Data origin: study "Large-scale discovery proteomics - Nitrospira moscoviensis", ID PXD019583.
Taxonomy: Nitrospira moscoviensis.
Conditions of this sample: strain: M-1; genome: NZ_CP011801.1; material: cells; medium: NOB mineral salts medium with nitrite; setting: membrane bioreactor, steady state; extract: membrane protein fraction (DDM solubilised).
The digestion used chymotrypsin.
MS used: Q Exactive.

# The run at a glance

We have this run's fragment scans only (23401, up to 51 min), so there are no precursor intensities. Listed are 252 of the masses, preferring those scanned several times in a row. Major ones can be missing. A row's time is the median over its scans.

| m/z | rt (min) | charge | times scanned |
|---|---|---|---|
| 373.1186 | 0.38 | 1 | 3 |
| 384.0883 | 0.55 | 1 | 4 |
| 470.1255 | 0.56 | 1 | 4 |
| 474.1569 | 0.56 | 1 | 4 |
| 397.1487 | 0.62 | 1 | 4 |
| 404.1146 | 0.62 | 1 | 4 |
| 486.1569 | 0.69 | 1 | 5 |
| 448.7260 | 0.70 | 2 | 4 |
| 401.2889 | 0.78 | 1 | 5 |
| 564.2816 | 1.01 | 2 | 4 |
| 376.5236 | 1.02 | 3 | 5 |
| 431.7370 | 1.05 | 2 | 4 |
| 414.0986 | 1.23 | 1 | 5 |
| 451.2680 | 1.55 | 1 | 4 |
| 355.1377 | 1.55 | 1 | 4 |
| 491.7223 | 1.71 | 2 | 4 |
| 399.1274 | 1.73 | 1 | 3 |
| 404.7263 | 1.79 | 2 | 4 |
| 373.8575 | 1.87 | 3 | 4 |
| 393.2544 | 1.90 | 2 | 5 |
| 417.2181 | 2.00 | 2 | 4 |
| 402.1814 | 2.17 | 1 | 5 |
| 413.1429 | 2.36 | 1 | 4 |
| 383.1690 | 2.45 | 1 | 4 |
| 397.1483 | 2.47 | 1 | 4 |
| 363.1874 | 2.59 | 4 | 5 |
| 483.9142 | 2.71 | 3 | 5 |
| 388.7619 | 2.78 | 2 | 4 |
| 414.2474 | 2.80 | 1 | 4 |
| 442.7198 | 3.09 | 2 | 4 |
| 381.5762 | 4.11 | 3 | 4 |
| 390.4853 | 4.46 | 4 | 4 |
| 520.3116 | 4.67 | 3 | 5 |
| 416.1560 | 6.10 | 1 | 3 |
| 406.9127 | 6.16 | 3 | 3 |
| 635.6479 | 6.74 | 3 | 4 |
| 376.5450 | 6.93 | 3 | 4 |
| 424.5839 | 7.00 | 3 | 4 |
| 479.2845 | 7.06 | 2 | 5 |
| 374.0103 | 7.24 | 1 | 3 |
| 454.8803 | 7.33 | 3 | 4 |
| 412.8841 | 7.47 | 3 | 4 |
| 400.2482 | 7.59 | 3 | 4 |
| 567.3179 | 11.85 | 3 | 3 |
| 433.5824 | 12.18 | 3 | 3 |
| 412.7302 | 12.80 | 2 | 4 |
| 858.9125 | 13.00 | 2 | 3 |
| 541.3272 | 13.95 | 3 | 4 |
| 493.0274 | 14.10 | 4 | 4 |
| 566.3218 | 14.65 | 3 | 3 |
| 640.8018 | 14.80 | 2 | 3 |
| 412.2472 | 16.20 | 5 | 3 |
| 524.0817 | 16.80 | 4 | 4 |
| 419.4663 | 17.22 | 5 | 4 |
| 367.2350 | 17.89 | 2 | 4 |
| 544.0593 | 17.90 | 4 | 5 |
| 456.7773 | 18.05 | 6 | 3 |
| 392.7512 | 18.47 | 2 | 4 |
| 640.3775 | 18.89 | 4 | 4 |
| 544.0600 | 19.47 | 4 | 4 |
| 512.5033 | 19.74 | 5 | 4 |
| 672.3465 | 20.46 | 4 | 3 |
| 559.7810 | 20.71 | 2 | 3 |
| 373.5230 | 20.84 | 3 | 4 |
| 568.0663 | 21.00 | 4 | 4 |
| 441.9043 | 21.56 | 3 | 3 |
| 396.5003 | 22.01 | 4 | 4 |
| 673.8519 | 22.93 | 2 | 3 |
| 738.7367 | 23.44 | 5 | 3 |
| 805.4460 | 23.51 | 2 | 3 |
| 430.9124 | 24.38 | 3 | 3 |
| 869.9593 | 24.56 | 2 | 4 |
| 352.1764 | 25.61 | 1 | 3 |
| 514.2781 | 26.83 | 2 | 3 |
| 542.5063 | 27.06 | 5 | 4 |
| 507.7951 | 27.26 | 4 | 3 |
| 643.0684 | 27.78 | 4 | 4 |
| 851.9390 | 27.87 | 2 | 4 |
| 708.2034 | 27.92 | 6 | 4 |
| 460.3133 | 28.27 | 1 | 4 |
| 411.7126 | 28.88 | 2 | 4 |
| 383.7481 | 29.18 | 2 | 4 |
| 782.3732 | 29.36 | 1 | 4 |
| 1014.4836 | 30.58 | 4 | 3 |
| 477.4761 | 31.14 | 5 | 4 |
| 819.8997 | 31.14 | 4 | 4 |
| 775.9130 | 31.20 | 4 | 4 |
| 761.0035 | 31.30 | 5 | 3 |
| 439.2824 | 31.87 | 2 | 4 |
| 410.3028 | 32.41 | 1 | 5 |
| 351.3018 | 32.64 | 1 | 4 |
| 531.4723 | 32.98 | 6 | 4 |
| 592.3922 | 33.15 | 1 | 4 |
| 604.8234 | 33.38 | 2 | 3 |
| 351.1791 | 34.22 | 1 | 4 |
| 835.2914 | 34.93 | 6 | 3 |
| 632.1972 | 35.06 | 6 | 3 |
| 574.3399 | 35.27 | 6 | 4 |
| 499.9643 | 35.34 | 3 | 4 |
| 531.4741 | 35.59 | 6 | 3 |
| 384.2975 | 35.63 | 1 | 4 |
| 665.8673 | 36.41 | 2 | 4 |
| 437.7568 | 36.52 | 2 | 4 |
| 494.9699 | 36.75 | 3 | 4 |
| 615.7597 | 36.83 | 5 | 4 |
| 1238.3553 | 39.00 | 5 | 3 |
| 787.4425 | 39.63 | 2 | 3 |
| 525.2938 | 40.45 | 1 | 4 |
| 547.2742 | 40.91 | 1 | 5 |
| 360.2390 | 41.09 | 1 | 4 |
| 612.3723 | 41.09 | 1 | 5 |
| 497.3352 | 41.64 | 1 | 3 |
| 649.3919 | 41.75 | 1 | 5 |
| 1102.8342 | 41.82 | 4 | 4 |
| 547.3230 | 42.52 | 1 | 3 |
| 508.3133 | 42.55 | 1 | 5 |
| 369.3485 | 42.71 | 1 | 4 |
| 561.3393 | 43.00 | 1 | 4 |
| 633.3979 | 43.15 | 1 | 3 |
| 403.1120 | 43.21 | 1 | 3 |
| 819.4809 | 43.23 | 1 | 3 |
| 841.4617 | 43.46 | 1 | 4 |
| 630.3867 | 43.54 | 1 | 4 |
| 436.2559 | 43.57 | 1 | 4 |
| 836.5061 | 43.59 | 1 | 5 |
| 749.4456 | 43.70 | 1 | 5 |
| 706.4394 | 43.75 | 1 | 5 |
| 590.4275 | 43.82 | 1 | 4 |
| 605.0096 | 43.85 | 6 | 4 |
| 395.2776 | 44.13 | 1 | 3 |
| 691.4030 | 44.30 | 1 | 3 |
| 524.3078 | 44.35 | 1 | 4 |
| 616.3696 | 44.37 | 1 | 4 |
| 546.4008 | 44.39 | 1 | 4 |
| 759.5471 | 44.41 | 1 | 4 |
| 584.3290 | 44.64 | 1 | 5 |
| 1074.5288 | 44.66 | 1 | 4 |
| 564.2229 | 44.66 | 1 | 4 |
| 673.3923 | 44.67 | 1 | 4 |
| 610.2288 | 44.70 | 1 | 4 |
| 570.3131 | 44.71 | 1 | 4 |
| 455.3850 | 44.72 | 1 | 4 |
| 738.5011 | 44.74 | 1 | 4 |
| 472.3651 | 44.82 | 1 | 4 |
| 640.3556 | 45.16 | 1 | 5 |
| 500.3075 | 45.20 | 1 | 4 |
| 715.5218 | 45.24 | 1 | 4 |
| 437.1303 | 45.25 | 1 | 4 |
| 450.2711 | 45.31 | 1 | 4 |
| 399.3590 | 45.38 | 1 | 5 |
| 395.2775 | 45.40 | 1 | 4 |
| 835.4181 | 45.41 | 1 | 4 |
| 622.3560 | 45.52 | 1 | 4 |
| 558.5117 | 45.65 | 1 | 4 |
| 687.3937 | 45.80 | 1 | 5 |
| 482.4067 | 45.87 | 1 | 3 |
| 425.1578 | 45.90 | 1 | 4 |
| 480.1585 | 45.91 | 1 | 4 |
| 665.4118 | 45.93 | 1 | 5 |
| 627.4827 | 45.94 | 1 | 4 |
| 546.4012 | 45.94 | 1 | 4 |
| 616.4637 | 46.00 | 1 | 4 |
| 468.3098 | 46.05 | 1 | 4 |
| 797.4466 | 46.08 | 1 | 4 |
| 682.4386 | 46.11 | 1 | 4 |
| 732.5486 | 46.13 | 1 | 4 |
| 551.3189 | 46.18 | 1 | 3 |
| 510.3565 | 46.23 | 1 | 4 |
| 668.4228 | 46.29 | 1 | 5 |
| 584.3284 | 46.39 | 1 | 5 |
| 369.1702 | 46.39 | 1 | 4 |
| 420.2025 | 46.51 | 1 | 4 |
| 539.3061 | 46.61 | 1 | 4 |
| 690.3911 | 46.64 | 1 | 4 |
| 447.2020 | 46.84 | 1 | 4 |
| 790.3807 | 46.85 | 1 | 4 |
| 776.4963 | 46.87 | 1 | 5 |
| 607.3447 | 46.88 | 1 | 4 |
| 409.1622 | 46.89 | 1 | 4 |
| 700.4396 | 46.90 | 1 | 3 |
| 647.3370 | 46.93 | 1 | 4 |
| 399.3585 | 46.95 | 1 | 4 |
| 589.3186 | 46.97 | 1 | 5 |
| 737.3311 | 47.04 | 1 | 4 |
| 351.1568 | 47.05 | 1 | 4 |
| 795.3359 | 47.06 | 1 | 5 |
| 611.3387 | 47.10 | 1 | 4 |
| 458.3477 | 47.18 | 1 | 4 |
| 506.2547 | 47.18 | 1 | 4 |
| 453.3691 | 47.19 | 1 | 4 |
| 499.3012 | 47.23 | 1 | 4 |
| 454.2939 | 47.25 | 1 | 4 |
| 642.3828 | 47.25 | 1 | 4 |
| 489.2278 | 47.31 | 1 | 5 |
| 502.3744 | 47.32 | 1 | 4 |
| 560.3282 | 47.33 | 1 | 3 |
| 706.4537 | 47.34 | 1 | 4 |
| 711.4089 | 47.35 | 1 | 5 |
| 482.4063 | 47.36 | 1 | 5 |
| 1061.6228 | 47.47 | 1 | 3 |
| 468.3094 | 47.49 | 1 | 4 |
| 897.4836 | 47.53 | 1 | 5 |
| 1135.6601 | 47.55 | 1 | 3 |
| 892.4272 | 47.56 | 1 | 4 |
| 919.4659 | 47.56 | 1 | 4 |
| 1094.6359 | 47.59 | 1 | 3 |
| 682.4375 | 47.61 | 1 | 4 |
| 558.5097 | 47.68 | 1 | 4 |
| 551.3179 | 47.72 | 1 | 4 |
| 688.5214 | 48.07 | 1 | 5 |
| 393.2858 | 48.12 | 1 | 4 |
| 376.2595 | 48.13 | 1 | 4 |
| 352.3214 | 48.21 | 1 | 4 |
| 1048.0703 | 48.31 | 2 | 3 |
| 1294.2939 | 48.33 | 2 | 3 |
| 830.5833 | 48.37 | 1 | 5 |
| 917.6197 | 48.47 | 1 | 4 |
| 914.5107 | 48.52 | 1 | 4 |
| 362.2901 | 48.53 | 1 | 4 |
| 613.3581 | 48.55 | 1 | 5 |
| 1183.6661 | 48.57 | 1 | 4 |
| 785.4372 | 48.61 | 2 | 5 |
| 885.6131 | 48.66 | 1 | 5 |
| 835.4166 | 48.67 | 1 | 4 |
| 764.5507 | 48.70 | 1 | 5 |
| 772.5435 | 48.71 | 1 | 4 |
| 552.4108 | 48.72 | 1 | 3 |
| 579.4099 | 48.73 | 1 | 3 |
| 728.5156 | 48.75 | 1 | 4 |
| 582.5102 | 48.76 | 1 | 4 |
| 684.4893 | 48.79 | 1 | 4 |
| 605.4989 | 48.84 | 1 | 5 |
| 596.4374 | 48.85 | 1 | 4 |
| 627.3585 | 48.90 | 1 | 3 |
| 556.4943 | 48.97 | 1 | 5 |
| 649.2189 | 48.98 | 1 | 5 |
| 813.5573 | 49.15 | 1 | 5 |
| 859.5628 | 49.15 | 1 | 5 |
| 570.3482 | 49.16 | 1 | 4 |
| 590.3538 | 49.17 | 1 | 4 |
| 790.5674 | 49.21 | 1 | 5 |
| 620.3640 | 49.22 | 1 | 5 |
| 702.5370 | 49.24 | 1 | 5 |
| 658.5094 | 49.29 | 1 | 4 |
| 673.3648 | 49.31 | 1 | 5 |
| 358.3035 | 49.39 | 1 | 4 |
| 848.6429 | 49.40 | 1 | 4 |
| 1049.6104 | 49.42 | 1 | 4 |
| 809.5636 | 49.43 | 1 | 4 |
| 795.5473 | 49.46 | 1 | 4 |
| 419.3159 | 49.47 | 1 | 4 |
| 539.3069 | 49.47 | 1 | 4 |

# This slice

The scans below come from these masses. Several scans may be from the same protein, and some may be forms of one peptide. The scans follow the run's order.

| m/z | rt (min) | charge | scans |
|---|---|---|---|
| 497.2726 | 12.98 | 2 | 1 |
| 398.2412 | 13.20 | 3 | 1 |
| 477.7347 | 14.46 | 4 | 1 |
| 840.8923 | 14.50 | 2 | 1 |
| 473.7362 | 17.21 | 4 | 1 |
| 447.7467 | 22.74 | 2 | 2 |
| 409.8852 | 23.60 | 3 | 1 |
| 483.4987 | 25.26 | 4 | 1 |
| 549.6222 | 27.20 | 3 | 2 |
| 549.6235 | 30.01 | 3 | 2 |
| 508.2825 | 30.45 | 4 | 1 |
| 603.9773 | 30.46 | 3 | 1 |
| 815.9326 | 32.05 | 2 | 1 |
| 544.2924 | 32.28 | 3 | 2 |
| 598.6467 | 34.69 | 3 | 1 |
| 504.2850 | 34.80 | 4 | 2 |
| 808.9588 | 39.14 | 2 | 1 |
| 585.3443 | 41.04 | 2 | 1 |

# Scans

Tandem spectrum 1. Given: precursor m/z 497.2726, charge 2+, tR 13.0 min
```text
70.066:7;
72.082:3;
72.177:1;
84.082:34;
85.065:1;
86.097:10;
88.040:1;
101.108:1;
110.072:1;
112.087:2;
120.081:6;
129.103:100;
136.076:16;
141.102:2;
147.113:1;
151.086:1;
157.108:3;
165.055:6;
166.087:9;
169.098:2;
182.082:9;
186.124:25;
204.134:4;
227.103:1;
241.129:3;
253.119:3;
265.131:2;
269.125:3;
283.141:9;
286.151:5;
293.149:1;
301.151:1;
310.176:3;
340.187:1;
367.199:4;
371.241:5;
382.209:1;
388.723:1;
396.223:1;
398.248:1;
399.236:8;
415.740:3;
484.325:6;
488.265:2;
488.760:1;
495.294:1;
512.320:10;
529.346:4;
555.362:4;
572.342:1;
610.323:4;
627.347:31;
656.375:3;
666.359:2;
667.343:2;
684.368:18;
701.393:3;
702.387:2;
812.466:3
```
Proposed peptide: REILDGKY
Estimated confidence: 0.99
Marked peaks: Imm-K-NH3 at 84.082, Imm-L/I at 86.097, Imm-D at 88.040, Imm-K at 101.108, Imm-R-NH3 at 112.087, Imm-Y at 136.076, y1 at 182.082, b2-NH3 at 269.125, b2 at 286.151, y2-NH3 at 293.149, internal-DGK at 301.151, y2 at 310.176, y3 at 367.199, a3 at 371.241, b3-NH3 at 382.209, b3 at 399.236, a4 at 484.325, parent-H2O²⁺ at 488.265, parent-NH3²⁺ at 488.760, b4-NH3 at 495.294, b4 at 512.320, b5-NH3 at 610.323, b5 at 627.347, a6 at 656.375, b6-H2O at 666.359, b6-NH3 at 667.343, b6 at 684.368, b7 at 812.466

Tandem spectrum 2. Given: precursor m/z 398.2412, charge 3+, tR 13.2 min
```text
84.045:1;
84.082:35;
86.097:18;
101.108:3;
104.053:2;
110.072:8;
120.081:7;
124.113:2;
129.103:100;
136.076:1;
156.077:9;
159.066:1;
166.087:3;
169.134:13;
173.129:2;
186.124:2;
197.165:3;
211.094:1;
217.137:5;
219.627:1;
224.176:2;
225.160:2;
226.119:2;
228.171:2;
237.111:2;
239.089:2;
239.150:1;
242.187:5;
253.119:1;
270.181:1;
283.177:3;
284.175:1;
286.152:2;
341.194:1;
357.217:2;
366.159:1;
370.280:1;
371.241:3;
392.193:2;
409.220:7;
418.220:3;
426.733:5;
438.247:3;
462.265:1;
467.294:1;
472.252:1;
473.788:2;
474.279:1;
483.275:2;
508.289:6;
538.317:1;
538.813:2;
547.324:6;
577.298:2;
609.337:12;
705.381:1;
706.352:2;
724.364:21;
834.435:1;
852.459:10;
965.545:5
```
Proposed peptide: VKLKDTVRSF
Estimated confidence: 0.99
Marked peaks: Imm-K-NH3 at 84.082, Imm-L/I at 86.097, Imm-K at 101.108, Imm-F at 120.081, y1 at 166.087, b2 at 228.171, y2 at 253.119, internal-LKD at 357.217, internal-KLK at 370.280, y3-NH3 at 392.193, y3 at 409.220, y7-NH3²⁺ at 418.220, y7²⁺ at 426.733, internal-DTVR at 472.252, y8²⁺ at 483.275, y4 at 508.289, y9-H2O²⁺ at 538.317, y9-NH3²⁺ at 538.813, y9²⁺ at 547.324, y5 at 609.337, y6-H2O at 706.352, y6 at 724.364, y7 at 852.459, y8 at 965.545

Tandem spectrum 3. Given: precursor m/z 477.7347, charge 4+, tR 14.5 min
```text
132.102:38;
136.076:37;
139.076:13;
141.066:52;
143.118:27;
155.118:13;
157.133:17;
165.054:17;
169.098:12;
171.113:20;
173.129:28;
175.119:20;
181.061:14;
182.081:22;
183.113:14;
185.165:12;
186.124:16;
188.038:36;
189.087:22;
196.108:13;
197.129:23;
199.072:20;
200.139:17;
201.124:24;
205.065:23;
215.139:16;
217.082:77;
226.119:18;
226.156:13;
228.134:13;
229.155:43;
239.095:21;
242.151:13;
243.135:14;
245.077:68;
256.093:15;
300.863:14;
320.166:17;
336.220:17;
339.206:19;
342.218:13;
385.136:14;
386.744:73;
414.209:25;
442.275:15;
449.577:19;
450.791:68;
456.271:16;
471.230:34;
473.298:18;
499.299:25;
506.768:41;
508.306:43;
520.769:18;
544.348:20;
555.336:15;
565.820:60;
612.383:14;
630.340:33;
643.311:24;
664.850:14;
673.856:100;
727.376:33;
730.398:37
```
Proposed peptide: GM(ox)DELSEDDKTVVARAR
Estimated confidence: 0.99
Marked peaks: b2-CH4SO at 141.066, y1 at 175.119, b2 at 205.065, b3-CH4SO at 256.093, y8³⁺ at 300.863, y6²⁺ at 336.220, y9³⁺ at 339.206, b4-CH4SO at 385.136, y7²⁺ at 386.744, y8-NH3²⁺ at 442.275, y12³⁺ at 449.577, y8²⁺ at 450.791, y4-NH3 at 456.271, y4 at 473.298, y9-H2O²⁺ at 499.299, y9²⁺ at 508.306, y5-NH3 at 555.336, y10²⁺ at 565.820, y11²⁺ at 630.340, y12-H2O²⁺ at 664.850, y12²⁺ at 673.856, y13²⁺ at 730.398

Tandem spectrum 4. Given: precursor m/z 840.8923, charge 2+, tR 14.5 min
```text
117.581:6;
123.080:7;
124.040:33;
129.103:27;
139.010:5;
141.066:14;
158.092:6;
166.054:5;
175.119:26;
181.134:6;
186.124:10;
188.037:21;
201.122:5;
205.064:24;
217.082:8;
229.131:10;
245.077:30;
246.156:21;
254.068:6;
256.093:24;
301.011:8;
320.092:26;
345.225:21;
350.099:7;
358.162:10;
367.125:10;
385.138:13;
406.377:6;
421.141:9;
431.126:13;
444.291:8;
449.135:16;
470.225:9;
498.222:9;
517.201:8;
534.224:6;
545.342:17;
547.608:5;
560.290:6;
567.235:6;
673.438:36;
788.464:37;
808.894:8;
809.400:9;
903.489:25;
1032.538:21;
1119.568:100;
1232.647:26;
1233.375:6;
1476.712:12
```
Relative to scan 3, this peptide measures about 227.14 Da lighter. Shared peaks include scan 3's b2 and y1. Moved by the same mass, divided by the ion's charge: scan 3's y4 to 246.156 (y2 here), y12²⁺ to 560.290 (y10²⁺ here).
Proposed peptide: GM(ox)DELSEDDKTVVAR
Estimated confidence: 0.99
Marked peaks: b2-CH4SO at 141.066, y1-NH3 at 158.092, y1 at 175.119, internal-LS at 201.122, b2 at 205.064, internal-SE at 217.082, y2-NH3 at 229.131, internal-DE at 245.077, y2 at 246.156, b3-CH4SO at 256.093, b3 at 320.092, y3 at 345.225, internal-DEL at 358.162, b4-CH4SO at 385.138, a4 at 421.141, b4-H2O at 431.126, y4 at 444.291, b4 at 449.135, b5-CH4SO at 498.222, y5 at 545.342, y10²⁺ at 560.290, y6 at 673.438, y7 at 788.464, parent-CH4SO²⁺ at 808.894, parent-CH4SO²⁺ 13C at 809.400, y8 at 903.489, y9 at 1032.538, y10 at 1119.568, y11 at 1232.647, y13 at 1476.712

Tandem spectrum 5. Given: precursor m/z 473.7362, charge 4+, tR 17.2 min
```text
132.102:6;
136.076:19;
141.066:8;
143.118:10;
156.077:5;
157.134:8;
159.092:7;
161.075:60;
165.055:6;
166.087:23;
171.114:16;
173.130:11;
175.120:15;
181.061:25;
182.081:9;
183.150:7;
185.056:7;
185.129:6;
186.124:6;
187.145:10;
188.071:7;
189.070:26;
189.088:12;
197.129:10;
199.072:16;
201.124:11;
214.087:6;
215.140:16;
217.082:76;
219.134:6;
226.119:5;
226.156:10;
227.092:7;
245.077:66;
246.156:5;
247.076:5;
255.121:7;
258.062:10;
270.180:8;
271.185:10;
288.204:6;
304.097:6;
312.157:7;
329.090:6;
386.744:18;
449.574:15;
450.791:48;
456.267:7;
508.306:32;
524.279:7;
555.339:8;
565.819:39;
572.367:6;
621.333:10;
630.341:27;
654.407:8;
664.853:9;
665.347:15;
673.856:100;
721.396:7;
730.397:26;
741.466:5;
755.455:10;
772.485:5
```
Relative to scan 3, this peptide measures about 15.99 Da lighter. The peaks in common include that scan's y7²⁺, y8²⁺, y9²⁺, y10²⁺, y11²⁺, y12²⁺, y12³⁺ and y13²⁺. Shifted by that mass: that scan's b2 to 189.070.
Proposed peptide: GMDELSEDDKTVVARAR
Estimated confidence: 0.99
Marked peaks: internal-VA-CO at 143.118, a2 at 161.075, internal-VA at 171.114, internal-LS-CO at 173.130, y1 at 175.120, b2 at 189.070, internal-SE-CO at 189.088, internal-SE-H2O at 199.072, internal-LS at 201.124, internal-SE at 217.082, internal-DE at 245.077, y2 at 246.156, internal-MD at 247.076, internal-VVA at 270.180, b3 at 304.097, y7²⁺ at 386.744, y12³⁺ at 449.574, y8²⁺ at 450.791, y4-NH3 at 456.267, y9²⁺ at 508.306, y5-NH3 at 555.339, y10²⁺ at 565.819, y5 at 572.367, y11-H2O²⁺ at 621.333, y11²⁺ at 630.341, y6-NH3 at 654.407, y12-H2O²⁺ at 664.853, y12-NH3²⁺ at 665.347, y12²⁺ at 673.856, y13-H2O²⁺ at 721.396, y13²⁺ at 730.397, y7-NH3 at 755.455, y7 at 772.485

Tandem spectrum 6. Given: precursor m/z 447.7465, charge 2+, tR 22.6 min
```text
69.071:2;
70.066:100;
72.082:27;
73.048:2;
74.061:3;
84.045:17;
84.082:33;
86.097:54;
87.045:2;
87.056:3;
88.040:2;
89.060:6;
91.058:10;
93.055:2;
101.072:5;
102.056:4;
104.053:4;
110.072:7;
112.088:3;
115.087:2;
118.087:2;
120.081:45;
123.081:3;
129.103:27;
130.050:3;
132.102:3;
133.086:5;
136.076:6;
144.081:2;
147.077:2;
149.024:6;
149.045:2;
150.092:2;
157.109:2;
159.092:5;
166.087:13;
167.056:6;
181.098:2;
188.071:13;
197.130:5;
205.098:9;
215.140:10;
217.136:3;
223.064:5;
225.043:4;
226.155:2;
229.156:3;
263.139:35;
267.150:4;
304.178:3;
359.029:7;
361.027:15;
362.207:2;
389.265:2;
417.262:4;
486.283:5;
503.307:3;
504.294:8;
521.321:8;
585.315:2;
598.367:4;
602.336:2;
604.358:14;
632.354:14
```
Proposed peptide: RFLSQPF
Estimated confidence: 0.98
Marked peaks: Imm-P at 70.066, Imm-Q-NH3 at 84.045, Imm-L/I at 86.097, Imm-Q at 101.072, Imm-R-NH3 at 112.088, Imm-F at 120.081, y1 at 166.087, y2 at 263.139, b2 at 304.178, a3 at 389.265, b3 at 417.262, b4-H2O at 486.283, b4 at 504.294, a5 at 604.358, b5 at 632.354

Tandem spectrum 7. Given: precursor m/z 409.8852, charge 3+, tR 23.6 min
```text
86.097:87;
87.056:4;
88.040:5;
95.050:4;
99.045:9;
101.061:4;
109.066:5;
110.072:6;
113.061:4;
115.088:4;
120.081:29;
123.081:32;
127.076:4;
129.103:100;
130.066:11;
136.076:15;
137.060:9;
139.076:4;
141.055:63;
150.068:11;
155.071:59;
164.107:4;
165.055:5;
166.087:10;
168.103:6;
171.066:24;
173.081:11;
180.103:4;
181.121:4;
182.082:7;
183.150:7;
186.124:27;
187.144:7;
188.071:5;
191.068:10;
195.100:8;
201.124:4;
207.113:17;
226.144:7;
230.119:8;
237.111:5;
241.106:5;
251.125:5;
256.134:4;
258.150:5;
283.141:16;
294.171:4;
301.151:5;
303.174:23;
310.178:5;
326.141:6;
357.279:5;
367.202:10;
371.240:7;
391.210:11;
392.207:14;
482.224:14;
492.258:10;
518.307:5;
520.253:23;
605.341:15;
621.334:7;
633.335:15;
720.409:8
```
Compared with scan 1, the neutral mass is about 234.10 Da heavier. Shared peaks include that scan's y1, y2 and y3. Moved by the same mass: that scan's b2 to 520.253 (b4 here), b3 to 633.335 (b5 here).
Proposed peptide: SFREILDGKY
Estimated confidence: 0.99
Marked peaks: Imm-L/I at 86.097, Imm-D at 88.040, Imm-F at 120.081, Imm-Y at 136.076, y1 at 182.082, a2 at 207.113, internal-DGK at 301.151, y2 at 310.178, y3 at 367.202, b3 at 391.210, y4 at 482.224, a4 at 492.258, b4 at 520.253, a5 at 605.341, b5 at 633.335

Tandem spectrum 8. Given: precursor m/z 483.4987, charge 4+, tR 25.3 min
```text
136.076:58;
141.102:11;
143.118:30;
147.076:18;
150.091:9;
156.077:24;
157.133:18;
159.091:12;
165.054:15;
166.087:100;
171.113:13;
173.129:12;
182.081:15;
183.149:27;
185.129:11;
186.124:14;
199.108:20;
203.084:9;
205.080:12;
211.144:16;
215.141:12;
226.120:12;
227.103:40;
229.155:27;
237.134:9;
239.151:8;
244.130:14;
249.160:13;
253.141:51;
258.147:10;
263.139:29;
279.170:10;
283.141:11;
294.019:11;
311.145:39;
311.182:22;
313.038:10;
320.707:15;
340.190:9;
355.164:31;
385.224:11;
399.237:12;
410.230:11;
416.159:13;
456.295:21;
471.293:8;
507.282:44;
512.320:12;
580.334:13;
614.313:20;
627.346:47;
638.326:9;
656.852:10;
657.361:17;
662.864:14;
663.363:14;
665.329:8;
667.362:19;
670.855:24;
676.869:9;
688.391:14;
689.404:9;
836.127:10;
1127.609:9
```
Relative to scan 1, the neutral mass is about 937.44 Da heavier. Shared peaks include that scan's b3, b4 and b5.
Proposed peptide: REILDGKYDHLPEQAF
Estimated confidence: 0.90
Marked peaks: Imm-Y at 136.076, y1 at 166.087, internal-LPE at 340.190, internal-PEQ at 355.164, b3 at 399.237, internal-YDH at 416.159, b4 at 512.320, b10²⁺ at 614.313, b5 at 627.346, b11²⁺ at 670.855

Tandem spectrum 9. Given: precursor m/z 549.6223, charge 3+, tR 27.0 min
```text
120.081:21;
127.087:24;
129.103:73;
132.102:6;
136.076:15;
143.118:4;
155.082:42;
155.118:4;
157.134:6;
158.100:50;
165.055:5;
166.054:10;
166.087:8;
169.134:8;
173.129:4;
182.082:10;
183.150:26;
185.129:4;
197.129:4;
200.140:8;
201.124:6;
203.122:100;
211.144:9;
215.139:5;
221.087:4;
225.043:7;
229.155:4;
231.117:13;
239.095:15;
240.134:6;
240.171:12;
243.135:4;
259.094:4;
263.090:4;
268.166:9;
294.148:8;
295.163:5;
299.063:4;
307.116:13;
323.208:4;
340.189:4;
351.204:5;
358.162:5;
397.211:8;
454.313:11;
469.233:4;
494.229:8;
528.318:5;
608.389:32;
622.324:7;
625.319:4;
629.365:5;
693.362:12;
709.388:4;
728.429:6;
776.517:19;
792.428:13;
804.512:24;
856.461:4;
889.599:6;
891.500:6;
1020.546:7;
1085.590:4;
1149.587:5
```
Proposed peptide: MVGPIEEVVAKAEKM(ox)
Estimated confidence: 0.99
Marked peaks: y1 at 166.054, a2 at 203.122, b2 at 231.117, internal-GPI at 268.166, y2 at 294.148, internal-PIE at 340.189, internal-EEV at 358.162, internal-GPIE at 397.211, internal-PIEE at 469.233, y4 at 494.229, y5 at 622.324, y6-CH4SO at 629.365, y6 at 693.362, y7-CH4SO at 728.429, y7 at 792.428, y8 at 891.500, y9 at 1020.546, y10-CH4SO at 1085.590, y10 at 1149.587

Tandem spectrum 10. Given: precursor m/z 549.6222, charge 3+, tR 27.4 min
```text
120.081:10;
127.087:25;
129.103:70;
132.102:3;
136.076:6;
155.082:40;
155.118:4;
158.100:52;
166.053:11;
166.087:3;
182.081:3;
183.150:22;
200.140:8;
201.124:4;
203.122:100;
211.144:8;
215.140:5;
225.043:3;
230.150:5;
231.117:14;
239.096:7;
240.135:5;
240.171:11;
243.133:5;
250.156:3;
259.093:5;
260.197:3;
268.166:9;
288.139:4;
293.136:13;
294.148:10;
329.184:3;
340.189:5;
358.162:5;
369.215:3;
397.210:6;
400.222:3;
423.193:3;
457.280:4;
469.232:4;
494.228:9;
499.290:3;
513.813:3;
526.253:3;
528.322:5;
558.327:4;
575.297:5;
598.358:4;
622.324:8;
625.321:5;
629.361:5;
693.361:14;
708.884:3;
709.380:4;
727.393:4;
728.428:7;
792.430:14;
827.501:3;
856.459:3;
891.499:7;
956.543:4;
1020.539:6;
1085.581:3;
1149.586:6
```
Same precursor as scan 9 and at about the same time. Recurring here: scan 9's y2, y4, y5, y6, y7, y8, y9 and y10.
Proposed peptide: MVGPIEEVVAKAEKM(ox)
Estimated confidence: 0.99
Marked peaks: y1 at 166.053, a2 at 203.122, y2-CH4SO at 230.150, b2 at 231.117, internal-GPI at 268.166, b3 at 288.139, y2 at 294.148, internal-KAE at 329.184, internal-PIE at 340.189, internal-EEV at 358.162, internal-GPIE at 397.210, internal-AKAE at 400.222, y3 at 423.193, internal-KAEK at 457.280, internal-PIEE at 469.232, y4 at 494.228, y5-CH4SO at 558.327, y10²⁺ at 575.297, y5 at 622.324, y6-CH4SO at 629.361, y6 at 693.361, y7-CH4SO at 728.428, y7 at 792.430, y8-CH4SO at 827.501, y8 at 891.499, y9-CH4SO at 956.543, y9 at 1020.539, y10-CH4SO at 1085.581, y10 at 1149.586

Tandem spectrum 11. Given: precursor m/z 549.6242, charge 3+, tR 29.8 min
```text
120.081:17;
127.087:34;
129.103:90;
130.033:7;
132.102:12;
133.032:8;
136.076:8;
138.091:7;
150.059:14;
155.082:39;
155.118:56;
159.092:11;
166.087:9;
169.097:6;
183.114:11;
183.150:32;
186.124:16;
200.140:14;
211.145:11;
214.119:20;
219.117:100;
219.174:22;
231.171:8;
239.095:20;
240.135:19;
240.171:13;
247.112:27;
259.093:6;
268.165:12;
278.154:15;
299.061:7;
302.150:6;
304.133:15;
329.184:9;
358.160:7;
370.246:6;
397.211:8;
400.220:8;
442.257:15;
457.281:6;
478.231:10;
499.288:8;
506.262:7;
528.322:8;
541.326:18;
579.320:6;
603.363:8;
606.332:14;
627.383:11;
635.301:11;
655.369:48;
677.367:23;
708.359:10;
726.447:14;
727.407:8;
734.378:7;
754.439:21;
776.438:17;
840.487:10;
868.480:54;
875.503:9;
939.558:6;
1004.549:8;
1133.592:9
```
Proposed peptide: M(ox)VGPIEEVVAKAEKM
Estimated confidence: 0.99
Marked peaks: y1 at 150.059, b2-CH4SO at 183.114, a2 at 219.117, b3-CH4SO at 240.135, b2 at 247.112, internal-GPI at 268.165, y2 at 278.154, b3 at 304.133, internal-KAE at 329.184, internal-EEV at 358.160, internal-VAKA at 370.246, internal-GPIE at 397.211, internal-AKAE at 400.220, internal-KAEK at 457.281, y4 at 478.231, b6-CH4SO at 579.320, y5 at 606.332, y6 at 677.367, b7-CH4SO at 708.359, y7 at 776.438, y8 at 875.503, y9 at 1004.549, y10 at 1133.592

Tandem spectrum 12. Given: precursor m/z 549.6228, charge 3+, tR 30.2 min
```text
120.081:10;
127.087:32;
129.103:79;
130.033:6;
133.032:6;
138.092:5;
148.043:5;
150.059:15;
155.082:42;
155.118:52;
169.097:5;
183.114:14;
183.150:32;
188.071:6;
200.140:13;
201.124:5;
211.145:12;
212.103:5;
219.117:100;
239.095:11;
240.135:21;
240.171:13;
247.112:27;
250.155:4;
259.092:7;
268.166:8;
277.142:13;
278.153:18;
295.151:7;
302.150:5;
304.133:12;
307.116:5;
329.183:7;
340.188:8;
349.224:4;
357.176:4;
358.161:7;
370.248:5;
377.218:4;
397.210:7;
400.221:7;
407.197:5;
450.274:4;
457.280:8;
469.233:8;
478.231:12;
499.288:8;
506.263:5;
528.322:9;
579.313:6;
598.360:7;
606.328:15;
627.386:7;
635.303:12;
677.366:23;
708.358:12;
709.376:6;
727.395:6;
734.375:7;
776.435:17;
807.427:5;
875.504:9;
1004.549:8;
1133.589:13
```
The same precursor as scan 11 and at about the same time. Shared peaks include that scan's y2, y4, y5, y6, y7, y8, y9 and y10.
Proposed peptide: M(ox)VGPIEEVVAKAEKM
Estimated confidence: 0.99
Marked peaks: y1 at 150.059, b2-CH4SO at 183.114, a2 at 219.117, b3-CH4SO at 240.135, b2 at 247.112, internal-GPI at 268.166, y2 at 278.153, y5-NH3²⁺ at 295.151, b3 at 304.133, internal-KAE at 329.183, internal-PIE at 340.188, internal-EEV at 358.161, internal-VAKA at 370.248, internal-GPIE at 397.210, internal-AKAE at 400.221, y3 at 407.197, b5-CH4SO at 450.274, internal-KAEK at 457.280, internal-PIEE at 469.233, y4 at 478.231, b6-CH4SO at 579.313, y5 at 606.328, y6 at 677.366, b7-CH4SO at 708.358, y7 at 776.435, b8-CH4SO at 807.427, y8 at 875.504, y9 at 1004.549, y10 at 1133.589

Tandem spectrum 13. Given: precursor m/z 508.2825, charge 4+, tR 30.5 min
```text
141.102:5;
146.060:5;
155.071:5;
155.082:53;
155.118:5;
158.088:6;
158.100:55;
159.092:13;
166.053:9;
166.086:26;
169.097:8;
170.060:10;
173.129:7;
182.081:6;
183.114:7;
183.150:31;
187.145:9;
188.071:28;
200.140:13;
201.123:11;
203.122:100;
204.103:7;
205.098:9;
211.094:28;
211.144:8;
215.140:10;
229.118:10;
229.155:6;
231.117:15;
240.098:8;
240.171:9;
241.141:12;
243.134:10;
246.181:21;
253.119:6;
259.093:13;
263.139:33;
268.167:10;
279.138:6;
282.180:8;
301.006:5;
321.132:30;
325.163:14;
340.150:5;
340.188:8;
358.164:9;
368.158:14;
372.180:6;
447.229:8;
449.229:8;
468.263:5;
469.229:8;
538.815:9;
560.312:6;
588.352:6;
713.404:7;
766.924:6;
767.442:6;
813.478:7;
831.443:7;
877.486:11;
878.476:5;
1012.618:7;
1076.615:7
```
Against scan 9, the neutral mass is about 383.26 Da heavier. Recurring here: that scan's b2. Moved by the same mass: that scan's y4 to 877.486 (y8 here), y6 to 1076.615 (y10 here).
Proposed peptide: MVGPIEEVVAKAEKM(ox)GVKV
Estimated confidence: 0.90
Marked peaks: y3²⁺ at 173.129, a2 at 203.122, y2-NH3 at 229.155, b2 at 231.117, y2 at 246.181, internal-GPI at 268.167, internal-EEV-H2O at 340.150, internal-PIE at 340.188, internal-EEV at 358.164, internal-IEE at 372.180, internal-PIEE at 469.229, y10²⁺ at 538.815, y11²⁺ at 588.352, y14²⁺ at 766.924, y8 at 877.486, y10-CH4SO at 1012.618, y10 at 1076.615

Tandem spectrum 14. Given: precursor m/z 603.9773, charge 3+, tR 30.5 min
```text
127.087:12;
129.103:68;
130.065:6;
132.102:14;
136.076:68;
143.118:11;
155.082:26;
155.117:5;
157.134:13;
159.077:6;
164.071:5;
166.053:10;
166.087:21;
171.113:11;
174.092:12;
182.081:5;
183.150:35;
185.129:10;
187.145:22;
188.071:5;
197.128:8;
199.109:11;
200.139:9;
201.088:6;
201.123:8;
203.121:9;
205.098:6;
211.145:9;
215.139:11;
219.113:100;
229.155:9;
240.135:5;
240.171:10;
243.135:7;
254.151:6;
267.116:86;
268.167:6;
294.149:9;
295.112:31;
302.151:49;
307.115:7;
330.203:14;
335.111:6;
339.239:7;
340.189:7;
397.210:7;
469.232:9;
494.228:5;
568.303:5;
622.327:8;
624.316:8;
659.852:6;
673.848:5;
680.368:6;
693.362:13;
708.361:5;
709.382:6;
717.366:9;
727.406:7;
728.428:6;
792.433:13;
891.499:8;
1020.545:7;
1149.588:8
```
Compared with scan 9, the neutral mass is about 163.07 Da heavier. The peaks in common include scan 9's y2, y4, y5, y6, y7, y8, y9 and y10.
Proposed peptide: YMVGPIEEVVAKAEKM(ox)
Estimated confidence: 0.99
Marked peaks: Imm-Y at 136.076, y1 at 166.053, internal-VGP at 254.151, a2 at 267.116, internal-GPI at 268.167, y2 at 294.149, b2 at 295.112, internal-PIE at 340.189, internal-GPIE at 397.210, internal-PIEE at 469.232, y4 at 494.228, internal-PIEEV at 568.303, y5 at 622.327, y12²⁺ at 680.368, y6 at 693.362, y7-CH4SO at 728.428, y7 at 792.433, y8 at 891.499, y9 at 1020.545, y10 at 1149.588

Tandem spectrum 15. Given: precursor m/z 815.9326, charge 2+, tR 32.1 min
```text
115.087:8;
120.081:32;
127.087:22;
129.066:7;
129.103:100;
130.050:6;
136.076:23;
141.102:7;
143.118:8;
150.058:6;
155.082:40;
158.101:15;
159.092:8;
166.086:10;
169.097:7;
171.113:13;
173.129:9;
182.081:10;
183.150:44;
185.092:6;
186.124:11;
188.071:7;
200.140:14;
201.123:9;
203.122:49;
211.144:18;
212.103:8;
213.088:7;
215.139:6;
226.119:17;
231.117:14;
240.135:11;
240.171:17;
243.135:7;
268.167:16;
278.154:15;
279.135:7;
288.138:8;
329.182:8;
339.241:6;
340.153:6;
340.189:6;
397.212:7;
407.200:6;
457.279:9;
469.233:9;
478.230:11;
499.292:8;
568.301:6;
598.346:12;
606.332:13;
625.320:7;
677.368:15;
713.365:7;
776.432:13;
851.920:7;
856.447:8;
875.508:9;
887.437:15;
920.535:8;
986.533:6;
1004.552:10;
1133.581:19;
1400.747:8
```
Relative to scan 10, the neutral mass is about 15.99 Da lighter. The peaks in common include that scan's b2 and b3. Shifted by that mass: scan 10's y1 to 150.058, y2 to 278.154, y3 to 407.200, y4 to 478.230, y5 to 606.332.
Proposed peptide: MVGPIEEVVAKAEKM
Estimated confidence: 0.99
Marked peaks: y1 at 150.058, a2 at 203.122, b2 at 231.117, internal-GPI at 268.167, y2 at 278.154, b3 at 288.138, internal-KAE at 329.182, internal-PIE at 340.189, internal-GPIE at 397.212, y3 at 407.200, internal-KAEK at 457.279, internal-PIEE at 469.233, y4 at 478.230, b11-H2O²⁺ at 568.301, y5 at 606.332, y6 at 677.368, y7 at 776.432, y8 at 875.508, y9-H2O at 986.533, y9 at 1004.552, y10 at 1133.581, y13 at 1400.747

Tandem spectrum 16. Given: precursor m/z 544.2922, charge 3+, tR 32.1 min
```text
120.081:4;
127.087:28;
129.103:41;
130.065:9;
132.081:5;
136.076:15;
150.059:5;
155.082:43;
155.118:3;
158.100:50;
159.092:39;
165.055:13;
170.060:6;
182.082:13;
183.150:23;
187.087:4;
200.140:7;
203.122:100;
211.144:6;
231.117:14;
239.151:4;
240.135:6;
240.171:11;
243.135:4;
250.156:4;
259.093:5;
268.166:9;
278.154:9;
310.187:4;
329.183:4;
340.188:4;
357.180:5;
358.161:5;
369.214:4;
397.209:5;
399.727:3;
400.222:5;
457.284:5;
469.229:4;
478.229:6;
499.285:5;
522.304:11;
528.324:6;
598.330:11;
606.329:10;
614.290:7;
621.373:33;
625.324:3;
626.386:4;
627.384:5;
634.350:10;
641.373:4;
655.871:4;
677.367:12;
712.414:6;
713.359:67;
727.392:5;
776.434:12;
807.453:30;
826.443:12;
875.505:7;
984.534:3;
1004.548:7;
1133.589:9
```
Same neutral mass as scan 15, in a different charge state and at about the same time. Shared peaks include that scan's y1, y2, y5, y6, y7, y8, y9 and y10.
Proposed peptide: MVGPIEEVVAKAEKM
Estimated confidence: 0.99
Marked peaks: y1 at 150.059, a2 at 203.122, b2 at 231.117, internal-GPI at 268.166, y2 at 278.154, internal-KAE at 329.183, internal-PIE at 340.188, internal-EEV at 358.161, internal-GPIE at 397.209, internal-AKAE at 400.222, internal-PIEE at 469.229, y5 at 606.329, y6 at 677.367, y7 at 776.434, y8 at 875.505, y9 at 1004.548, y10 at 1133.589

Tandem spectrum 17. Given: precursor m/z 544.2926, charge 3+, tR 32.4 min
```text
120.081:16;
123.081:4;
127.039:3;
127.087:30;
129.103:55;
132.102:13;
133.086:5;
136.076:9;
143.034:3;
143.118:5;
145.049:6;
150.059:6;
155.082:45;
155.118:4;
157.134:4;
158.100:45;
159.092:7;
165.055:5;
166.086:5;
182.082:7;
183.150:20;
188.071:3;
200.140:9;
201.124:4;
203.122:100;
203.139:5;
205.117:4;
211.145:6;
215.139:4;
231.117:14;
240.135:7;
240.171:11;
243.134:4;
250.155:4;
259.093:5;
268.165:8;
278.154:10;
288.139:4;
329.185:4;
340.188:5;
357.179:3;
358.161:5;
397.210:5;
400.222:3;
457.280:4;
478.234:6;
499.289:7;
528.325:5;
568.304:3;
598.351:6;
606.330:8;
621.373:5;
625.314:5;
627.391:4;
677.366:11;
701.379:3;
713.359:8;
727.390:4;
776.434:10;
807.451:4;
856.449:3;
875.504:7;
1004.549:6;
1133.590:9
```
Same precursor as scan 16 and at about the same time. Shared peaks include that scan's y1, y2, y5, y6, y7, y8, y9 and y10.
Proposed peptide: MVGPIEEVVAKAEKM
Estimated confidence: 0.99
Marked peaks: y1 at 150.059, a2 at 203.122, b2 at 231.117, internal-GPI at 268.165, y2 at 278.154, b3 at 288.139, internal-KAE at 329.185, internal-PIE at 340.188, internal-EEV at 358.161, internal-GPIE at 397.210, internal-AKAE at 400.222, internal-KAEK at 457.280, y4 at 478.234, y5 at 606.330, y6 at 677.366, y7 at 776.434, y8 at 875.504, y9 at 1004.549, y10 at 1133.590

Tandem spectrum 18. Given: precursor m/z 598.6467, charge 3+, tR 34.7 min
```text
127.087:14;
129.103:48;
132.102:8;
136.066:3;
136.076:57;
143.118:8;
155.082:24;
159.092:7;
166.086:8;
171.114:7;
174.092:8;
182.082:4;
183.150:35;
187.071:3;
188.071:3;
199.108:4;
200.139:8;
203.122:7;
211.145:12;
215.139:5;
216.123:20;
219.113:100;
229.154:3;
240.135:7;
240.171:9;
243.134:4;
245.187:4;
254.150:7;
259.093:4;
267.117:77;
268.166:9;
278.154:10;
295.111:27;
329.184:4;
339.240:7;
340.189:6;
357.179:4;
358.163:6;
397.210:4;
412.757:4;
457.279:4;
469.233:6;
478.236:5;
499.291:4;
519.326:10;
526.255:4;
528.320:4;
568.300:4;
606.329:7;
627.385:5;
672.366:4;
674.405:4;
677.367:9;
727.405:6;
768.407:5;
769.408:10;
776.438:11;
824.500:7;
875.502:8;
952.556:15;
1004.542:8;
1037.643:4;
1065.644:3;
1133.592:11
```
Relative to scan 14, this peptide measures about 15.99 Da lighter. Shared peaks include that scan's b2. Moved by the same mass: scan 14's y2 to 278.154, y4 to 478.236, y5 to 606.329, y6 to 677.367, y7 to 776.438.
Proposed peptide: YMVGPIEEVVAKAEKM
Estimated confidence: 0.99
Marked peaks: Imm-Y at 136.076, internal-VGP at 254.150, a2 at 267.117, internal-GPI at 268.166, y2 at 278.154, b2 at 295.111, internal-KAE at 329.184, internal-PIE at 340.189, internal-EEV at 358.163, internal-GPIE at 397.210, internal-KAEK at 457.279, internal-PIEE at 469.233, y4 at 478.236, internal-PIEEV at 568.300, y5 at 606.329, y12²⁺ at 672.366, y6 at 677.367, y7 at 776.438, y8 at 875.502, y9 at 1004.542, y10 at 1133.592

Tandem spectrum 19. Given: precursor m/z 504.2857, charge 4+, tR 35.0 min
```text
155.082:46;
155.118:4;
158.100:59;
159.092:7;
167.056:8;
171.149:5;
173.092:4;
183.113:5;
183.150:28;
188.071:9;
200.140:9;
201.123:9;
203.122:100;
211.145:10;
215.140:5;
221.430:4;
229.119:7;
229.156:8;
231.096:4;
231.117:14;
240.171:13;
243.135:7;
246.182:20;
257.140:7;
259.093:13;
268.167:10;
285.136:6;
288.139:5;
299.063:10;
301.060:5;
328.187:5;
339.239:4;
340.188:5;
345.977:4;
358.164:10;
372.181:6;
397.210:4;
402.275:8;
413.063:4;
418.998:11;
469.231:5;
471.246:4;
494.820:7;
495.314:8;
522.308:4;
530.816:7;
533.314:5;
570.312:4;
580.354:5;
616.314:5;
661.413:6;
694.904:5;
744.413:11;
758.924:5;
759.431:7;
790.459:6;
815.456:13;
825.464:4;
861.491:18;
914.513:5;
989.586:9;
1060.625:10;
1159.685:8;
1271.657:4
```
Against scan 13, this peptide measures about 15.99 Da lighter. The peaks in common include that scan's b2 and y2. Shifted by that mass, divided by the ion's charge: scan 13's y8 to 861.491, y10 to 1060.625, y10²⁺ to 530.816, y11²⁺ to 580.354, y14²⁺ to 758.924.
Proposed peptide: MVGPIEEVVAKAEKMGVKV
Estimated confidence: 0.99
Marked peaks: a2 at 203.122, y2-NH3 at 229.156, b2 at 231.117, y2 at 246.182, internal-GPI at 268.167, b3 at 288.139, internal-EVV at 328.187, internal-PIE at 340.188, internal-EEV at 358.164, internal-IEE at 372.181, internal-GPIE at 397.210, y4 at 402.275, internal-PIEE at 469.231, internal-IEEV at 471.246, y10-NH3²⁺ at 522.308, y10²⁺ at 530.816, y5 at 533.314, y11²⁺ at 580.354, y6 at 661.413, y14²⁺ at 758.924, y14²⁺ 13C at 759.431, y7 at 790.459, y15²⁺ at 815.456, y8 at 861.491, y9 at 989.586, y10 at 1060.625, y11 at 1159.685

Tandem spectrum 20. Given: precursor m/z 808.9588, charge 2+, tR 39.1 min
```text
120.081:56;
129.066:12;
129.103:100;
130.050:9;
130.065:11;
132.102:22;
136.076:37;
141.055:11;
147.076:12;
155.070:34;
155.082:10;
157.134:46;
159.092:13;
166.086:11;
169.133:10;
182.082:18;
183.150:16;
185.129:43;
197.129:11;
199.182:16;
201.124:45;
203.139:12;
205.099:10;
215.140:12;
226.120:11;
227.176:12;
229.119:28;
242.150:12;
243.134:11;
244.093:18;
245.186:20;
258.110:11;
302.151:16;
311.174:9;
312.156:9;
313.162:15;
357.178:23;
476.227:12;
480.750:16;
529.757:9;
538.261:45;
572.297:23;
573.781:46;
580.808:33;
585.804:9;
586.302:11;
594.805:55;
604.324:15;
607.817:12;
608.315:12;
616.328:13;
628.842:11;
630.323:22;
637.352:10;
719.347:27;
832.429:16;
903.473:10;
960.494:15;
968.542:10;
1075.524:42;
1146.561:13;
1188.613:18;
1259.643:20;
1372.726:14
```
Proposed peptide: (fo)-QRYKDLQDIIAIL
Estimated confidence: 0.60
Also possible: (fo)-QRYKDLQDIAIIL, probability 0.25
Two adjacent residues could be the other way round.
Marked peaks (top candidate): a1 at 129.066, y1 at 132.102, Imm-Y at 136.076, y2-H2O at 227.176, y2 at 245.186, b2 at 313.162, internal-DLQ at 357.178, b3 at 476.227, b7²⁺ at 480.750, b8-NH3²⁺ at 529.757, b8²⁺ at 538.261, b9-H2O²⁺ at 585.804, b9-H2O²⁺ 13C at 586.302, b9²⁺ at 594.805, b4 at 604.324, b5 at 719.347, b6 at 832.429, b7 at 960.494, b8 at 1075.524, b9 at 1188.613, b11 at 1372.726

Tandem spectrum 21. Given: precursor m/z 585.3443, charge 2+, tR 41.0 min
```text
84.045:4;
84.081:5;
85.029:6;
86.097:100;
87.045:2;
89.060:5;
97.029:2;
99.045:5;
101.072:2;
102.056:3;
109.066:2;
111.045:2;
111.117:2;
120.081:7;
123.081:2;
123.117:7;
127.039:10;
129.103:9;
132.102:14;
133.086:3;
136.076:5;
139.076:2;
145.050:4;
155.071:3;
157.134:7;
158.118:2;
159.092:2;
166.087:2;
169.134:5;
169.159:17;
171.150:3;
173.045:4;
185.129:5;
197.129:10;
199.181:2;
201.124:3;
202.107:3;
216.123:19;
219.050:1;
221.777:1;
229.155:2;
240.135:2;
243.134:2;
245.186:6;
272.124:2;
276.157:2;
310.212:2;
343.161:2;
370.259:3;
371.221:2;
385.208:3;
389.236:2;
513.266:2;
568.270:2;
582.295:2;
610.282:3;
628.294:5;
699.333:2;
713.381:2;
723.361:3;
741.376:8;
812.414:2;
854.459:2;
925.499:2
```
Proposed peptide: (fo)-KDLQDIIAIL
Estimated confidence: 0.55
Also possible: K(fo)DLQDIIAIL, probability 0.20; none of these, probability 0.25
Localization is not certain.
Marked peaks (top candidate): Imm-Q-NH3 at 84.045, Imm-K-NH3 at 84.081, Imm-L/I at 86.097, Imm-Q at 101.072, a1 at 129.103, y1 at 132.102, internal-IA-CO at 157.134, internal-IA at 185.129, y2 at 245.186, b2 at 272.124, b3 at 385.208, b4 at 513.266, b5-H2O at 610.282, b5 at 628.294, a6 at 713.381, b6-H2O at 723.361, b6 at 741.376, b7 at 854.459, b8 at 925.499

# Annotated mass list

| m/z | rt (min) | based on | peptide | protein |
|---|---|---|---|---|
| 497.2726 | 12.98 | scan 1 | REILDGKY | atpD |
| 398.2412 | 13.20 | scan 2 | VKLKDTVRSF | atpD |
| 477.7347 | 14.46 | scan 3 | GM(ox)DELSEDDKTVVARAR | atpD |
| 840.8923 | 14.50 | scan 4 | GM(ox)DELSEDDKTVVAR | atpD |
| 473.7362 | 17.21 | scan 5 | GMDELSEDDKTVVARAR | atpD |
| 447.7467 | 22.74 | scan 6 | RFLSQPF | atpD |
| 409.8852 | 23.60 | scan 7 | SFREILDGKY | atpD |
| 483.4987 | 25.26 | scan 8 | REILDGKYDHLPEQAF | atpD |
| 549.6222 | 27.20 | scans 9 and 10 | MVGPIEEVVAKAEKM(ox) | atpD |
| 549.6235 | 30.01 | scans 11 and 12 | M(ox)VGPIEEVVAKAEKM | atpD |
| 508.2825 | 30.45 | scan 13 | MVGPIEEVVAKAEKM(ox)GVKV | atpD |
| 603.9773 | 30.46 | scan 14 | YMVGPIEEVVAKAEKM(ox) | atpD |
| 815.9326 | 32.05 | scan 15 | MVGPIEEVVAKAEKM | atpD |
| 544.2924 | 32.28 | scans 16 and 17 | MVGPIEEVVAKAEKM | atpD |
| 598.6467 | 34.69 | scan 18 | YMVGPIEEVVAKAEKM | atpD |
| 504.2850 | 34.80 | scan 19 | MVGPIEEVVAKAEKMGVKV | atpD |
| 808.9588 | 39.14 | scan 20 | (fo)-QRYKDLQDIIAIL (uncertain) | atpD, if the peptide is right |
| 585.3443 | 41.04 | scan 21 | (fo)-KDLQDIIAIL (uncertain) | atpD, if the peptide is right |

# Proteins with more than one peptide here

- Scans 1, 2, 3, 4, 5, 6, 7, 8, 9, 10, 11, 12, 13, 14, 15, 16, 17, 18 and 19: 10 peptides of ATP synthase subunit beta (atpD, A0A0K2G7Z8). These scans cover residues 395-411, 415-421 and 435-480 of its 480 residues. Scans 20 and 21 may belong here too.